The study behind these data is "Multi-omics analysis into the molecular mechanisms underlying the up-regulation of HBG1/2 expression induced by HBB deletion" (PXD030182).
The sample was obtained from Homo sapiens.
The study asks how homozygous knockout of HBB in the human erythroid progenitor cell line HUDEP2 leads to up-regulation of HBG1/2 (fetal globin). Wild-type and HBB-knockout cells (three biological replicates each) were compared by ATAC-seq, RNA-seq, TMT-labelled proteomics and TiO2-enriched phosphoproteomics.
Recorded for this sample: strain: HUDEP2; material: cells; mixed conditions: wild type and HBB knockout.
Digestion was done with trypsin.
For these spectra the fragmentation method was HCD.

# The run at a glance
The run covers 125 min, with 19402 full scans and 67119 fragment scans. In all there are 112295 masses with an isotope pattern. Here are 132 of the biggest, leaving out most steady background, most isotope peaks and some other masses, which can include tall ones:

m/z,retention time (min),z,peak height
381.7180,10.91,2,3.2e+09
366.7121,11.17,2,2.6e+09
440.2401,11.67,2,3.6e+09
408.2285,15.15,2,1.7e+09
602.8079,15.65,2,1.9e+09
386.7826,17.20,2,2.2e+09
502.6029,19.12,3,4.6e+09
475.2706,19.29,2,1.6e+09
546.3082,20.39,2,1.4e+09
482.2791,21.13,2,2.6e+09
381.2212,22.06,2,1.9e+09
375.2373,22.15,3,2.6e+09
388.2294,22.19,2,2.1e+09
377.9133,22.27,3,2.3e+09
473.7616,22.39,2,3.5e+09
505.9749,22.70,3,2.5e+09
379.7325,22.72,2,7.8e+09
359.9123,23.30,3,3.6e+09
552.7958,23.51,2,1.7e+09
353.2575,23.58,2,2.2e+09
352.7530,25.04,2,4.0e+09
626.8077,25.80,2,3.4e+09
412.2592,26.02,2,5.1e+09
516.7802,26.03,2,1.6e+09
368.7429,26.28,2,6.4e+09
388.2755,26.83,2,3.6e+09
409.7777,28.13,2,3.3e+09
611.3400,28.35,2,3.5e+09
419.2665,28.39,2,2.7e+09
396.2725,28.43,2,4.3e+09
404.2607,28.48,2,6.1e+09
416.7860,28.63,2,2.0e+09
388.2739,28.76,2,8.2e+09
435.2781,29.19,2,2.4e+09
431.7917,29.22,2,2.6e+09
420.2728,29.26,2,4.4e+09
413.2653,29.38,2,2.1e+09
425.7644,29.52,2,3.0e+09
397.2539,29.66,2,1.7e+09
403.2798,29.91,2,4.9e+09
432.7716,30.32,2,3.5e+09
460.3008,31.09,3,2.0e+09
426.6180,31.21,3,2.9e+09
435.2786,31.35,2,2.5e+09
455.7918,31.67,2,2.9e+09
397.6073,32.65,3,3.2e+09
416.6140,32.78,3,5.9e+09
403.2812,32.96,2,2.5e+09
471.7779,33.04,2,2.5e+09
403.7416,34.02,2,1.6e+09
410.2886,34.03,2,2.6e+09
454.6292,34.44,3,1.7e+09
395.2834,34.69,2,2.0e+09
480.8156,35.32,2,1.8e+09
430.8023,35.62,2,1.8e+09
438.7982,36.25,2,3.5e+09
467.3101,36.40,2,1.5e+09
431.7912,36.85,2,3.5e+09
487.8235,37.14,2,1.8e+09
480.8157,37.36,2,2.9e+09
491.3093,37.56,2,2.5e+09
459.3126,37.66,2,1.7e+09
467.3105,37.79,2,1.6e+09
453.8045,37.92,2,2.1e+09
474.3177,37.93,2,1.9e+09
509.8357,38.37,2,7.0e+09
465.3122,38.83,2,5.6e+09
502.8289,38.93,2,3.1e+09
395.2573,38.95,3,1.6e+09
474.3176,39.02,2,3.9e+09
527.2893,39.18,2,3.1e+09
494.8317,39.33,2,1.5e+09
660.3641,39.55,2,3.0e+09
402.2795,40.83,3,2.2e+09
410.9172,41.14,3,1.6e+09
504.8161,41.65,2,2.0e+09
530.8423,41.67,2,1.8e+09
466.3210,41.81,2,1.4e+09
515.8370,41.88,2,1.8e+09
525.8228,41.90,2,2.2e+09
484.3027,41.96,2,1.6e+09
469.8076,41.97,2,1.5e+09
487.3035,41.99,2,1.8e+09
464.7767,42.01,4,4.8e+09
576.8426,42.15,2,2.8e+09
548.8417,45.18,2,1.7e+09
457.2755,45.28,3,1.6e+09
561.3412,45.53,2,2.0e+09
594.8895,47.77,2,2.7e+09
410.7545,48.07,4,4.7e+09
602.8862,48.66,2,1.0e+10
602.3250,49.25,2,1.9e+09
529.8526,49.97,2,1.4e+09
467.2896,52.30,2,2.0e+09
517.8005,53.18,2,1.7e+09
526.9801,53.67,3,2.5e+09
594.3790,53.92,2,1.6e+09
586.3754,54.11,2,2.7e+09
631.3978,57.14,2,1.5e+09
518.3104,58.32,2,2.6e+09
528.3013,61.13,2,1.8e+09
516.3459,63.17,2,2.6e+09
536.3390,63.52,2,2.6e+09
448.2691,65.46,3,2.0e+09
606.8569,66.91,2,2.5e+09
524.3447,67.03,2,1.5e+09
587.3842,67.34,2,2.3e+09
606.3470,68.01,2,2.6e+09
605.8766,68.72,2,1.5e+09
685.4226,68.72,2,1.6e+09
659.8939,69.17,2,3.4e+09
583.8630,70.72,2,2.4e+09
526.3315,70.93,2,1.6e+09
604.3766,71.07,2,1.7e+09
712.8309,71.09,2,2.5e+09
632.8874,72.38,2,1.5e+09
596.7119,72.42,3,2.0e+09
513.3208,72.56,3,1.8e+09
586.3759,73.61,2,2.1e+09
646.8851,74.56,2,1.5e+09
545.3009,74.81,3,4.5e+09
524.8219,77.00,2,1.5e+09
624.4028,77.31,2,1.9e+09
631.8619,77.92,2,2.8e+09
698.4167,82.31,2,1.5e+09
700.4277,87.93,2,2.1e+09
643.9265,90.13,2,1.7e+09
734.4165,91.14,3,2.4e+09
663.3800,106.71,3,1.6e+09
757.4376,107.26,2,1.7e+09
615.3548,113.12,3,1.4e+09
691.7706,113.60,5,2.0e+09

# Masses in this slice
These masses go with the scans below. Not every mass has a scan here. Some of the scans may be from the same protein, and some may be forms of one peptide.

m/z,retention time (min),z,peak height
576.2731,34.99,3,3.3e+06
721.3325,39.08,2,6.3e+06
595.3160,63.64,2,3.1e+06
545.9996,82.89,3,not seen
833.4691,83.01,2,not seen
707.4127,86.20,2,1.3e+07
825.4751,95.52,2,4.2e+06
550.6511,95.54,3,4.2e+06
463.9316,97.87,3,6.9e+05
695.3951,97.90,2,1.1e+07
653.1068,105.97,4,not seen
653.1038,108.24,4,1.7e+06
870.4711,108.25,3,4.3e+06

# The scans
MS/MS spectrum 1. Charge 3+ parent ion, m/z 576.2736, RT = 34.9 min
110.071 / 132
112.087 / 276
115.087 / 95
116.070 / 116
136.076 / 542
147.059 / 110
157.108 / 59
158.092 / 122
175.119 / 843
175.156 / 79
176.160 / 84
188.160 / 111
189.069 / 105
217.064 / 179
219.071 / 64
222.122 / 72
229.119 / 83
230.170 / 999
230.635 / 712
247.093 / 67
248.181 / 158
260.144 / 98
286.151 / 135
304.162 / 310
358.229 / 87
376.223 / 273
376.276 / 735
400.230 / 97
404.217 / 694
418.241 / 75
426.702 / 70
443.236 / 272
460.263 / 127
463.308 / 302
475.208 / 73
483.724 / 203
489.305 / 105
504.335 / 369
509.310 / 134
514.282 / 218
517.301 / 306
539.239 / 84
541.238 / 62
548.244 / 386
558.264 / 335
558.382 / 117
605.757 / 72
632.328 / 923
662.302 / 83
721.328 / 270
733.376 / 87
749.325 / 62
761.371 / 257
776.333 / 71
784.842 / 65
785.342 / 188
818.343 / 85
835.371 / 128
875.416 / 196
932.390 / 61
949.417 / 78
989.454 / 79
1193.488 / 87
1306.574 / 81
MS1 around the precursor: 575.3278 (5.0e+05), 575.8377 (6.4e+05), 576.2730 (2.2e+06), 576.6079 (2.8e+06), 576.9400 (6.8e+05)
Labelled peaks: y1 +R at 175.119, y2 +E at 304.162, y3 +R at 460.263, y3^2+ at 230.635, y6^2+ +NYD at 426.702, y7^2+ +N at 483.724, y8^2+ +E at 548.244, y9^2+ +D at 605.757, y10^2+ +L at 662.302, b1 +[+229.1629]-C[+71.0371] at 404.217, b2 +L at 517.301, b3 +D at 632.328, b4 +E at 761.371, b5 +N at 875.416, b6 +N at 989.454, y1-H2O at 157.108, y1-NH3 at 158.092, y2-H2O at 286.151, y3-NH3 at 443.236, y3-NH3^2+ at 222.122, y4-NH3 at 558.264, y5-NH3 at 721.328, y6-NH3 at 835.371, y7-NH3 at 949.417, y7-NH3^2+ at 475.208, y8-H2O^2+ at 539.239, y9-NH3 at 1193.488, y10-NH3 at 1306.574, a1 at 376.223, a2 at 489.305, a4 at 733.376, LD internal at 229.119, immonium R-NH3 at 112.087, immonium Y at 136.076, cleaved tag at 230.170
ID: [+229.1629]-C[+71.0371]LDENNYDRER
Match probability: 0.90
Competing matches: nothing close
Source protein: Coiled-coil-helix-coiled-coil-helix domain-containing protein 7 (CHCHD7, Q9BUK0)

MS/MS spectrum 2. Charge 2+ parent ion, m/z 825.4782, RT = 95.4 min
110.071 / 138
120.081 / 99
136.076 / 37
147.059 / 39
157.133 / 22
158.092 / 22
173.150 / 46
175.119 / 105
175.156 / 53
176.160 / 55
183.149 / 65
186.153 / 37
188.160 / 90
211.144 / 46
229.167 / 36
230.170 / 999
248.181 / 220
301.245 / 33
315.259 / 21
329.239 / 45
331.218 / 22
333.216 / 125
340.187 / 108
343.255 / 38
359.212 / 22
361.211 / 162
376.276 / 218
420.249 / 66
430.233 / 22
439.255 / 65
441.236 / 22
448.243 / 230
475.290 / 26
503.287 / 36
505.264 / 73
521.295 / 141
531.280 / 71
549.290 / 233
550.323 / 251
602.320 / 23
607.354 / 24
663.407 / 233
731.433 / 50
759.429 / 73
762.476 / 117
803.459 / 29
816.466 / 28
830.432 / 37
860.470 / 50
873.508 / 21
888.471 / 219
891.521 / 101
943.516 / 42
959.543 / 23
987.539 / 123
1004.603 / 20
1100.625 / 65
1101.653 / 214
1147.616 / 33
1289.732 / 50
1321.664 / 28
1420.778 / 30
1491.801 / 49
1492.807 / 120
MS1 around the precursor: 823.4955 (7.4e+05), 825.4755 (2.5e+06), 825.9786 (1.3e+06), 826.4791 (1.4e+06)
Labelled peaks: y1 +K[+229.1629] at 376.276, y2 +C[+71.0371] at 550.323, y3 +L at 663.407, y4 +V at 762.476, y5 +E at 891.521, y6 +I at 1004.603, y7 +P at 1101.653, y9 +ST at 1289.732, b1 +[+229.1629]-M at 361.211, b2 +S at 448.243, b3 +T at 549.290, b5 +PI at 759.429, b6 +E at 888.471, b7 +V at 987.539, b8 +L at 1100.625, y5-H2O at 873.508, b2-H2O at 430.233, b3-H2O at 531.280, a1 at 333.216, a2 at 420.249, a3 at 521.295, a5 at 731.433, a6 at 860.470, a7 at 959.543, precursor-H2O^2+ at 816.466, PI-CO internal at 183.149, PI internal at 211.144, PIE internal at 340.187, PIEV internal at 439.255, TPIE internal at 441.236, cleaved tag at 230.170
ID: [+229.1629]-MSTPIEVLC[+71.0371]K[+229.1629]
Match probability: 0.90
Competing matches: nothing close
Source protein: Casein kinase I isoform delta (CSNK1D, P48730) (or a close relative)

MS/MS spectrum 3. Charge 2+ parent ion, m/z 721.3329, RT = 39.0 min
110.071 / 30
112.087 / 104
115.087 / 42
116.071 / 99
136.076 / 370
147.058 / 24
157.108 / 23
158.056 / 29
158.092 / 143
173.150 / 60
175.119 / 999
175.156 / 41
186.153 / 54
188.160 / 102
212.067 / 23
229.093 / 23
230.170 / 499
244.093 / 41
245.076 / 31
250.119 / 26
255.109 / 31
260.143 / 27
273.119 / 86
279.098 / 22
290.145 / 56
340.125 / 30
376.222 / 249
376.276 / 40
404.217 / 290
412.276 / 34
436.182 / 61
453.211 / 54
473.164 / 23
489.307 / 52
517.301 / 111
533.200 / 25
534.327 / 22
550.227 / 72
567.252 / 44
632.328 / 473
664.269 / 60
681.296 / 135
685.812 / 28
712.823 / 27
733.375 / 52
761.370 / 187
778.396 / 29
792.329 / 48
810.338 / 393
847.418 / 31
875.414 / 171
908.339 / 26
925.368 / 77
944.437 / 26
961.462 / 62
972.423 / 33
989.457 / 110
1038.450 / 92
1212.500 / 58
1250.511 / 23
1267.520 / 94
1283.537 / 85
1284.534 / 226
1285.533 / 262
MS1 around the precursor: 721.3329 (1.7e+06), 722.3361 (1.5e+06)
Against scan 1, this peptide measures about 285.15 Da lighter. Recurring here: scan 1's b1, b2, b3, b4, b5, b6 and y1.
Labelled peaks: y1 +R at 175.119, y2 +D at 290.145, y3 +Y at 453.211, y4 +N at 567.252, y5 +N at 681.296, y6 +E at 810.338, y7 +D at 925.368, y8 +L at 1038.450, b1 +[+229.1629]-C[+71.0371] at 404.217, b2 +L at 517.301, b3 +D at 632.328, b4 +E at 761.370, b5 +N at 875.414, b6 +N at 989.457, y1-H2O at 157.108, y1-NH3 at 158.092, y2-NH3 at 273.119, y3-NH3 at 436.182, y4-NH3 at 550.227, y5-NH3 at 664.269, y6-H2O at 792.329, y7-NH3 at 908.339, b6-NH3 at 972.423, b8-NH3 at 1250.511, a1 at 376.222, a2 at 489.307, a4 at 733.375, a5 at 847.418, a6 at 961.462, precursor-NH3^2+ at 712.823, NN internal at 229.093, EN internal at 244.093, DE internal at 245.076, YD internal at 279.098, DENN internal at 473.164, immonium R-NH3 at 112.087, immonium Y at 136.076, cleaved tag at 230.170
ID: [+229.1629]-C[+71.0371]LDENNYDR
Match probability: 0.90
Competing matches: nothing close
Source protein: Coiled-coil-helix-coiled-coil-helix domain-containing protein 7 (CHCHD7, Q9BUK0)

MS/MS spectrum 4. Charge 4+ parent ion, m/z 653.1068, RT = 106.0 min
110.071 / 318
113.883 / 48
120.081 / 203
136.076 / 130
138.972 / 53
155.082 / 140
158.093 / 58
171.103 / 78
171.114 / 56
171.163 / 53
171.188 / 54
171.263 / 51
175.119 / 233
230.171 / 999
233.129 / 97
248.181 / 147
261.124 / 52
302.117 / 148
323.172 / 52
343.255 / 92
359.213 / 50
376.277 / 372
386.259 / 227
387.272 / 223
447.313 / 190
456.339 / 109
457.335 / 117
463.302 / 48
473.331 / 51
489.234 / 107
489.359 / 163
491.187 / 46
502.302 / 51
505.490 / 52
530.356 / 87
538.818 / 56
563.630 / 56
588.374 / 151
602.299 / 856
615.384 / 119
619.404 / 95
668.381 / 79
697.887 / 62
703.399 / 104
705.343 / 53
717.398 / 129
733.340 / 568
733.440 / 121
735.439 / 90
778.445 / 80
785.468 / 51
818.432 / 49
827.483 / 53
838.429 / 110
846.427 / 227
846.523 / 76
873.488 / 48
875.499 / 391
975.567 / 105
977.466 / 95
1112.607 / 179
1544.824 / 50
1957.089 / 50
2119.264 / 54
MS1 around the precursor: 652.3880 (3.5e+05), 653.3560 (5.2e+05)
Labelled peaks: y1 +R at 175.119, y3 +IV at 387.272, y4 +D at 502.302, y5 +L at 615.384, y6 +Y at 778.445, y7 +P at 875.499, b1 +(+229.16)-E at 359.213, b4 +GAD at 602.299, b5 +M at 733.340, b6 +L at 846.427, b7 +M at 977.466, b9^2+ +VK(+229.16) at 717.398, y1-NH3 at 158.093, y10-CH4SO at 1112.607, y13-H2O^2+ at 873.488, a5 at 705.343, a6 at 818.432, PGM(+15.99) internal at 302.117, PYLD internal at 489.234, MVK(+229.16) internal at 588.374, immonium Y at 136.076, cleaved tag at 230.171
ID: (+229.16)-EGADMLMVK(+229.16)PGM(+15.99)PYLDIVR
Match probability: 0.98
Competing matches: nothing close
Source protein: Delta-aminolevulinic acid dehydratase (ALAD, P13716)

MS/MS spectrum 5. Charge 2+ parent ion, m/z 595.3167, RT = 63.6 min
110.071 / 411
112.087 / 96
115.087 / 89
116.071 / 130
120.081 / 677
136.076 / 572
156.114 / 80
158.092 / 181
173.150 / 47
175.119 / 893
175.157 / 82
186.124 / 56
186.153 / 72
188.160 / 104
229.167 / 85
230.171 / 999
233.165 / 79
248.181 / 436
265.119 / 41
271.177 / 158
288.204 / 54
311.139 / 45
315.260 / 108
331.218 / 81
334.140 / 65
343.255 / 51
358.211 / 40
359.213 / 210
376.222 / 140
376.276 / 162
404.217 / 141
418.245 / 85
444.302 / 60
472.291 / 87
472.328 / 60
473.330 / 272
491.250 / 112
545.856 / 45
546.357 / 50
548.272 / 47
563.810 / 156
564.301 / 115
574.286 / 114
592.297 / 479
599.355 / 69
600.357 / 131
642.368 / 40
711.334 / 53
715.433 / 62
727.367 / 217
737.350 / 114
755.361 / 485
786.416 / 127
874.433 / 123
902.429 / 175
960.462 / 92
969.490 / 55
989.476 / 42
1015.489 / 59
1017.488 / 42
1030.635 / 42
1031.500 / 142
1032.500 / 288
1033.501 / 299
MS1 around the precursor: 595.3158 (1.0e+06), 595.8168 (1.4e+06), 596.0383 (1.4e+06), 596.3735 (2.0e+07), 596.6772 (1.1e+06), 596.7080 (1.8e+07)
Labelled peaks: y1 +R at 175.119, y2 +L at 288.204, y6 at 786.416, b1 +[+229.1629]-C[+71.0371] at 404.217, b2 +S at 491.250, b3 +T at 592.297, b4 +Y at 755.361, b5 +F at 902.429, y1-NH3 at 158.092, y2-NH3 at 271.177, y3-NH3 at 418.245, b3-H2O at 574.286, b4-H2O at 737.350, a1 at 376.222, a3 at 564.301, a4 at 727.367, a5 at 874.433, TY internal at 265.119, YF internal at 311.139, immonium R-NH3 at 112.087, immonium F at 120.081, immonium Y at 136.076, cleaved tag at 230.171
ID: [+229.1629]-C[+71.0371]STYFLR
Match probability: 0.90
Competing matches: nothing close
Source protein: Coiled-coil-helix-coiled-coil-helix domain-containing protein 7 (CHCHD7, Q9BUK0)

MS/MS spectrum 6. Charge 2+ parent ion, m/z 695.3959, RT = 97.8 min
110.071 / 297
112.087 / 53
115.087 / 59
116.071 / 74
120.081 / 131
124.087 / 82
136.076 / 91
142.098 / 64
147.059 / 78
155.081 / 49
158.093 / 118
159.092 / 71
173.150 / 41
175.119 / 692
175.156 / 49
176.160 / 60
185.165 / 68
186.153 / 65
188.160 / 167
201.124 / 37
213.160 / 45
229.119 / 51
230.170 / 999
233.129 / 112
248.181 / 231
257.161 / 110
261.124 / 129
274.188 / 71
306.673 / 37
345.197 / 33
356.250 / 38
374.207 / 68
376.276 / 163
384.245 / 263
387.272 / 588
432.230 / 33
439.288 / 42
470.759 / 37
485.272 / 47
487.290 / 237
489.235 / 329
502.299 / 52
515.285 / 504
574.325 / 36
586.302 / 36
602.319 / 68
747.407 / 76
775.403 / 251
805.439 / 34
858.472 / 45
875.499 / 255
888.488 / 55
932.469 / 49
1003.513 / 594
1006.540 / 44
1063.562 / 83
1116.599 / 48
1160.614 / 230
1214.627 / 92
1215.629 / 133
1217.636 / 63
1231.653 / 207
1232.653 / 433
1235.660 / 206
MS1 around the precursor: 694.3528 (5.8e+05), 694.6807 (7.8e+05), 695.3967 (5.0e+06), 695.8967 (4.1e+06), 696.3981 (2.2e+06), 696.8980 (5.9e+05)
Against scan 4, the neutral mass is about 1219.62 Da lighter. Shared peaks include that scan's y1, y3, y4 and y7.
Labelled peaks: y1 +R at 175.119, y2 +V at 274.188, y3 +I at 387.272, y4 +D at 502.299, y7 +PYL at 875.499, y8 +M at 1006.540, y9 +G at 1063.562, b2 +(+229.16)-PG at 384.245, b3 +M at 515.285, b5 +PY at 775.403, b6 +L at 888.488, b7 +D at 1003.513, b8 +I at 1116.599, y1-NH3 at 158.093, y2-NH3 at 257.161, y4-NH3 at 485.272, y7-NH3 at 858.472, a2 at 356.250, a3 at 487.290, a5 at 747.407, IV-CO internal at 185.165, LD-CO internal at 201.124, IV internal at 213.160, LD internal at 229.119, PY-CO internal at 233.129, PY internal at 261.124, PYL internal at 374.207, PYLD internal at 489.235, PYLDI internal at 602.319, immonium R-NH3 at 112.087, immonium Y at 136.076, cleaved tag at 230.170
ID: (+229.16)-PGMPYLDIVR
Match probability: 0.99
Competing matches: nothing close
Source protein: Delta-aminolevulinic acid dehydratase (ALAD, P13716)

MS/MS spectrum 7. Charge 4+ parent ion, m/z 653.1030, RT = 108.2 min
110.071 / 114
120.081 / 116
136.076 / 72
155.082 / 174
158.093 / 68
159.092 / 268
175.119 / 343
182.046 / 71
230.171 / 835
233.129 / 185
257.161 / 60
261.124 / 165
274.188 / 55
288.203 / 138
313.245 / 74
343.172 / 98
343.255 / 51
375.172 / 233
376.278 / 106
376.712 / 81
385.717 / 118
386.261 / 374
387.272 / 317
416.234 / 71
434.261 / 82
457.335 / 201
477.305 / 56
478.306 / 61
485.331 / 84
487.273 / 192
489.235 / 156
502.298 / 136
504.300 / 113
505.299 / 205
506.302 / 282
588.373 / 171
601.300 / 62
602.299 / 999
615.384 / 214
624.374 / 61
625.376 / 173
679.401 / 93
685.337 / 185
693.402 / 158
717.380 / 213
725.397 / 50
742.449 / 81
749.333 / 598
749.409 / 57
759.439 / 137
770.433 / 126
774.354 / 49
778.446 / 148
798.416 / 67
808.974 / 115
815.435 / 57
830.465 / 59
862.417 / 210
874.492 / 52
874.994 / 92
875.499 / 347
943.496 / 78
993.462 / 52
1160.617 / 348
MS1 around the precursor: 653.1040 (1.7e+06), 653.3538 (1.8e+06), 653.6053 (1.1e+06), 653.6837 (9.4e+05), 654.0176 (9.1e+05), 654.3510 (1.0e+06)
The same precursor as scan 4, but 2 min later. A modification may sit on another residue here, which would move the fragments between the two sites. Recurring here: scan 4's b4, y1, y3, y4, y5, y6 and y7.
Labelled peaks: y1 +R at 175.119, y2 +V at 274.188, y3 +I at 387.272, y4 +D at 502.298, y5 +L at 615.384, y6 +Y at 778.446, y7 +P at 875.499, y10 +PGM at 1160.617, y11^2+ +K(+229.16) at 759.439, y12^2+ +V at 808.974, y13^2+ +M at 874.492, b2 +(+229.16)-EG at 416.234, b3 +A at 487.273, b4 +D at 602.299, b5 +M(+15.99) at 749.333, b6 +L at 862.417, b7 +M at 993.462, b9^2+ +VK(+229.16) at 725.397, y1-NH3 at 158.093, y2-NH3 at 257.161, b5-CH4SO at 685.337, b6-CH4SO at 798.416, PG internal at 155.082, PY-CO internal at 233.129, PY internal at 261.124, VK(+229.16) internal at 457.335, PYLD internal at 489.235, MVK(+229.16) internal at 588.373, immonium Y at 136.076, cleaved tag at 230.171, y13^2+ isotope at 874.994
ID: (+229.16)-EGADM(+15.99)LMVK(+229.16)PGMPYLDIVR
Match probability: 0.99
Competing matches: nothing close
Source protein: Delta-aminolevulinic acid dehydratase (ALAD, P13716)

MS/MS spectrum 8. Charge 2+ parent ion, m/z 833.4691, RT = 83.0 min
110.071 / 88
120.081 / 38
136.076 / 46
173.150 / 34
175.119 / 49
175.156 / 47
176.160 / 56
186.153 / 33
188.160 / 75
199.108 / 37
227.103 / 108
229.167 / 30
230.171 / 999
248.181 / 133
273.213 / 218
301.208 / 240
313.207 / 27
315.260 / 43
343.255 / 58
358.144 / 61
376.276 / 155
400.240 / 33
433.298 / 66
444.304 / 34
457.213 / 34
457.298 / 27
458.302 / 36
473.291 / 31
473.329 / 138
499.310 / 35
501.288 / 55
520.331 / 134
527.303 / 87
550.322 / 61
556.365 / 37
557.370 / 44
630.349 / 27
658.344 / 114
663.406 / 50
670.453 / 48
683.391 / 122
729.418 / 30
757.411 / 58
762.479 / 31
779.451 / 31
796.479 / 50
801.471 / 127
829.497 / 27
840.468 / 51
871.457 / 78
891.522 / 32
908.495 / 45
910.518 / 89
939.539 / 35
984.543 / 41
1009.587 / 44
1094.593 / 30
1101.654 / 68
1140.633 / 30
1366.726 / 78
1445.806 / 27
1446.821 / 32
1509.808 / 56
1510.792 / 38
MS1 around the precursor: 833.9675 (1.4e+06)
Against scan 2, this peptide measures about 15.98 Da heavier. Recurring here: scan 2's y1, y2, y3, y4, y5 and y7.
Labelled peaks: y1 +K[+229.1629] at 376.276, y2 +C[+71.0371] at 550.322, y3 +L at 663.406, y4 +V at 762.479, y5 +E at 891.522, y7 +PI at 1101.654, b2-CH4SO at 400.240, b3-CH4SO at 501.288, b5-H2O at 757.411, b6-CH4SO at 840.468, b7-CH4SO at 939.539, precursor-CH4SO^2+ at 801.471, cleaved tag at 230.171
ID: [+229.1629]-M[+15.9949]STPIEVLC[+71.0371]K[+229.1629]
Match probability: 0.90
Competing matches: nothing close
Source protein: Casein kinase I isoform delta (CSNK1D, P48730) (or a close relative)

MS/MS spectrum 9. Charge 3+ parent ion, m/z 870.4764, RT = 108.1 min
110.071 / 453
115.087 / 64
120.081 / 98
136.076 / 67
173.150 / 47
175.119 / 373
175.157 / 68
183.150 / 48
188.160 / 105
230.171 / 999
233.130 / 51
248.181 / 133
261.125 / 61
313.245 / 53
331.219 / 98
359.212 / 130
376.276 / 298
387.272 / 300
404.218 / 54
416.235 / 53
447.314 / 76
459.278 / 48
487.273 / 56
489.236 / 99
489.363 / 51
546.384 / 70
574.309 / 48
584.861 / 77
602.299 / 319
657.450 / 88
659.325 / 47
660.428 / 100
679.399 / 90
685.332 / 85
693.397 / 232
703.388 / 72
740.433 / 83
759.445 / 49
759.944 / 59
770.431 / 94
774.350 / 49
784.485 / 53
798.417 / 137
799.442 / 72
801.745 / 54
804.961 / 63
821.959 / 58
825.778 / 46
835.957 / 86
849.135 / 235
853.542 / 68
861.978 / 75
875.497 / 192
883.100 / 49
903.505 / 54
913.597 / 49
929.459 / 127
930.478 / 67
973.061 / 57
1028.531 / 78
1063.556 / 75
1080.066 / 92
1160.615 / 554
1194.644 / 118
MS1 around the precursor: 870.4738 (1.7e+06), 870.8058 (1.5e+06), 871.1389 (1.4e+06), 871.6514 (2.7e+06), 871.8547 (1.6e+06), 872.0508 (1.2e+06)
Labelled peaks: y1 +R at 175.119, y3 +IV at 387.272, y7 at 875.497, y9 +GM at 1063.556, y10 +P at 1160.615, y11^2+ +K(+229.16) at 759.445, b1 +(+229.16)-E at 359.212, b2 +G at 416.235, b3 +A at 487.273, b4 +D at 602.299, b5-CH4SO at 685.332, b6-CH4SO at 798.417, b7-CH4SO at 929.459, b8-CH4SO at 1028.531, a1 at 331.219, a3 at 459.278, precursor-CH4SO^3+ at 849.135, PYLD internal at 489.236, PGMPYL internal at 659.325, immonium Y at 136.076, cleaved tag at 230.171, y11^2+ isotope at 759.944
ID: (+229.16)-EGADM(+15.99)LMVK(+229.16)PGMPYLDIVR
Match probability: 0.50
Competing matches: (+229.16)-EGADMLM(+15.99)VK(+229.16)PGMPYLDIVR - 0.40
Source protein: Delta-aminolevulinic acid dehydratase (ALAD, P13716)

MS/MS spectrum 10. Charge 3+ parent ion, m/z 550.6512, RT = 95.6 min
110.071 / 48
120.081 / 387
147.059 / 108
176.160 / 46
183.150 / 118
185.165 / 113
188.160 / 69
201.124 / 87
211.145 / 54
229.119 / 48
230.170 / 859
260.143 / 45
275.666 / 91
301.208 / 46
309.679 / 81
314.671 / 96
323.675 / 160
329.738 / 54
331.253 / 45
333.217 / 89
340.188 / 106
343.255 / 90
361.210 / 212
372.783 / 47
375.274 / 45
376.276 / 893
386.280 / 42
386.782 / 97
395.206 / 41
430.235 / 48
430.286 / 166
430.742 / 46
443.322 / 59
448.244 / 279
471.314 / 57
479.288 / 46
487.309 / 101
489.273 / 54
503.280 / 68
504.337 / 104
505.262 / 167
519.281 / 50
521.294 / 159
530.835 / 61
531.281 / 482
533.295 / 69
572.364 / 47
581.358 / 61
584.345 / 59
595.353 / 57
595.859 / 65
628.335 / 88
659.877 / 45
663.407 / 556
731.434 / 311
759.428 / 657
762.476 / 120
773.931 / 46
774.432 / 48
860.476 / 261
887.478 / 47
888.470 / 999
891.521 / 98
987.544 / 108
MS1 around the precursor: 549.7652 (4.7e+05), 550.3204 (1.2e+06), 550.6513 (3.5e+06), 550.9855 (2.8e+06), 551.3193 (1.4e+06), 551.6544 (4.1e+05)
The same neutral mass as scan 2, at another charge and at about the same time. The peaks in common include scan 2's b2, b5, b6, b7, y1, y3, y4 and y5.
Labelled peaks: y1 +K[+229.1629] at 376.276, y2^2+ +C[+71.0371] at 275.666, y3 +L at 663.407, y4 +V at 762.476, y5 +E at 891.521, b1 +[+229.1629]-M at 361.210, b2 +S at 448.244, b5 +TPI at 759.428, b6 +E at 888.470, b7 +V at 987.544, y2-NH3 at 533.295, b2-H2O at 430.235, b3-H2O at 531.281, b4-H2O at 628.335, a1 at 333.217, a3 at 521.294, a5 at 731.434, a6 at 860.476, PI-CO internal at 183.150, EV-CO internal at 201.124, PI internal at 211.145, EV internal at 229.119, PIE internal at 340.188, cleaved tag at 230.170
ID: [+229.1629]-MSTPIEVLC[+71.0371]K[+229.1629]
Match probability: 0.90
Competing matches: nothing close
Source protein: Casein kinase I isoform delta (CSNK1D, P48730) (or a close relative)

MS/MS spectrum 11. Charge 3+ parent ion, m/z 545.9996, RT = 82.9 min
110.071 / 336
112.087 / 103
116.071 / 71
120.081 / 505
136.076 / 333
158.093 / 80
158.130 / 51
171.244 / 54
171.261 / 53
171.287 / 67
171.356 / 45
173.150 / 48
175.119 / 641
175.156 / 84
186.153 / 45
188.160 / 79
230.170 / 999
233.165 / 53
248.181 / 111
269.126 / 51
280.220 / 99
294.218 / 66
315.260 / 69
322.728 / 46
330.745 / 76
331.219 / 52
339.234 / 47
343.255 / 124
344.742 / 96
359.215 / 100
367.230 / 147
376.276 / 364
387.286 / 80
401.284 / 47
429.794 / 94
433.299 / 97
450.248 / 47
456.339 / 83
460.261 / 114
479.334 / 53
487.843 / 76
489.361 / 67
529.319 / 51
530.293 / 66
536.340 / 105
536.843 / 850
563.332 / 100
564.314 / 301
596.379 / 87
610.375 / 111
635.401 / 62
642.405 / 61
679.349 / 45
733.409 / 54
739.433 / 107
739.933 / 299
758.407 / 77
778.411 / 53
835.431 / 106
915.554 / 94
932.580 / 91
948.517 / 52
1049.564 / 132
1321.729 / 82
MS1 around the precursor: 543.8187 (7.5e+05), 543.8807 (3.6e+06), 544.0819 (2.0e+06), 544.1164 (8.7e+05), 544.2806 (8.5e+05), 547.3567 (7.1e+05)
Labelled peaks: y1 +R at 175.119, y4 +FLE at 564.314, y6 +VD at 778.411, y7 +G at 835.431, y8 +I at 948.517, y9 +T at 1049.564, b1^2+ +(+229.16)-K(+229.16) at 294.218, b2^2+ +T at 344.742, b3^2+ +I at 401.284, b4^2+ +G at 429.794, b5^2+ +V at 479.334, b6^2+ +D at 536.843, b7^2+ +F at 610.375, y1-NH3 at 158.093, immonium R-NH3 at 112.087, immonium F at 120.081, cleaved tag at 230.170
ID: (+229.16)-K(+229.16)TIGVDFLER
Match probability: 0.99
Competing matches: nothing close
Source protein: Ras-related protein Rab-23 (RAB23, Q9ULC3)

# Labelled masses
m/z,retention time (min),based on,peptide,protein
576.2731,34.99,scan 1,[+229.1629]-C[+71.0371]LDENNYDRER,CHCHD7
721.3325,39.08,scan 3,[+229.1629]-C[+71.0371]LDENNYDR,CHCHD7
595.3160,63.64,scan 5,[+229.1629]-C[+71.0371]STYFLR,CHCHD7
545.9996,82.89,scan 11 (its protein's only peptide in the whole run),(+229.16)-K(+229.16)TIGVDFLER,RAB23 (rests on one peptide)
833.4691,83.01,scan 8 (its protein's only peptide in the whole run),[+229.1629]-M[+15.9949]STPIEVLC[+71.0371]K[+229.1629],CSNK1D (or a close relative) (rests on one peptide)
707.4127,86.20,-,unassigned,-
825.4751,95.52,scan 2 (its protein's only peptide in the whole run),[+229.1629]-MSTPIEVLC[+71.0371]K[+229.1629],CSNK1D (or a close relative) (rests on one peptide)
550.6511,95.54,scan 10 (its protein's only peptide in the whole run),[+229.1629]-MSTPIEVLC[+71.0371]K[+229.1629],CSNK1D (or a close relative) (rests on one peptide)
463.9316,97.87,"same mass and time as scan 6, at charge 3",(+229.16)-PGMPYLDIVR,ALAD
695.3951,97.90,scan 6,(+229.16)-PGMPYLDIVR,ALAD
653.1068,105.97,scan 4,(+229.16)-EGADMLMVK(+229.16)PGM(+15.99)PYLDIVR,ALAD
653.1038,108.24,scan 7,(+229.16)-EGADM(+15.99)LMVK(+229.16)PGMPYLDIVR,ALAD
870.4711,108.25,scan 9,(+229.16)-EGADM(+15.99)LMVK(+229.16)PGMPYLDIVR (site uncertain),ALAD

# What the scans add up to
- Scans 1, 3 and 5: 3 peptides of Coiled-coil-helix-coiled-coil-helix domain-containing protein 7 (CHCHD7, Q9BUK0). These scans cover residues 26-43 of its 85 residues.
- Scans 4, 6, 7 and 9: 2 peptides of Delta-aminolevulinic acid dehydratase (ALAD, P13716). These scans cover residues 244-262 of its 330 residues.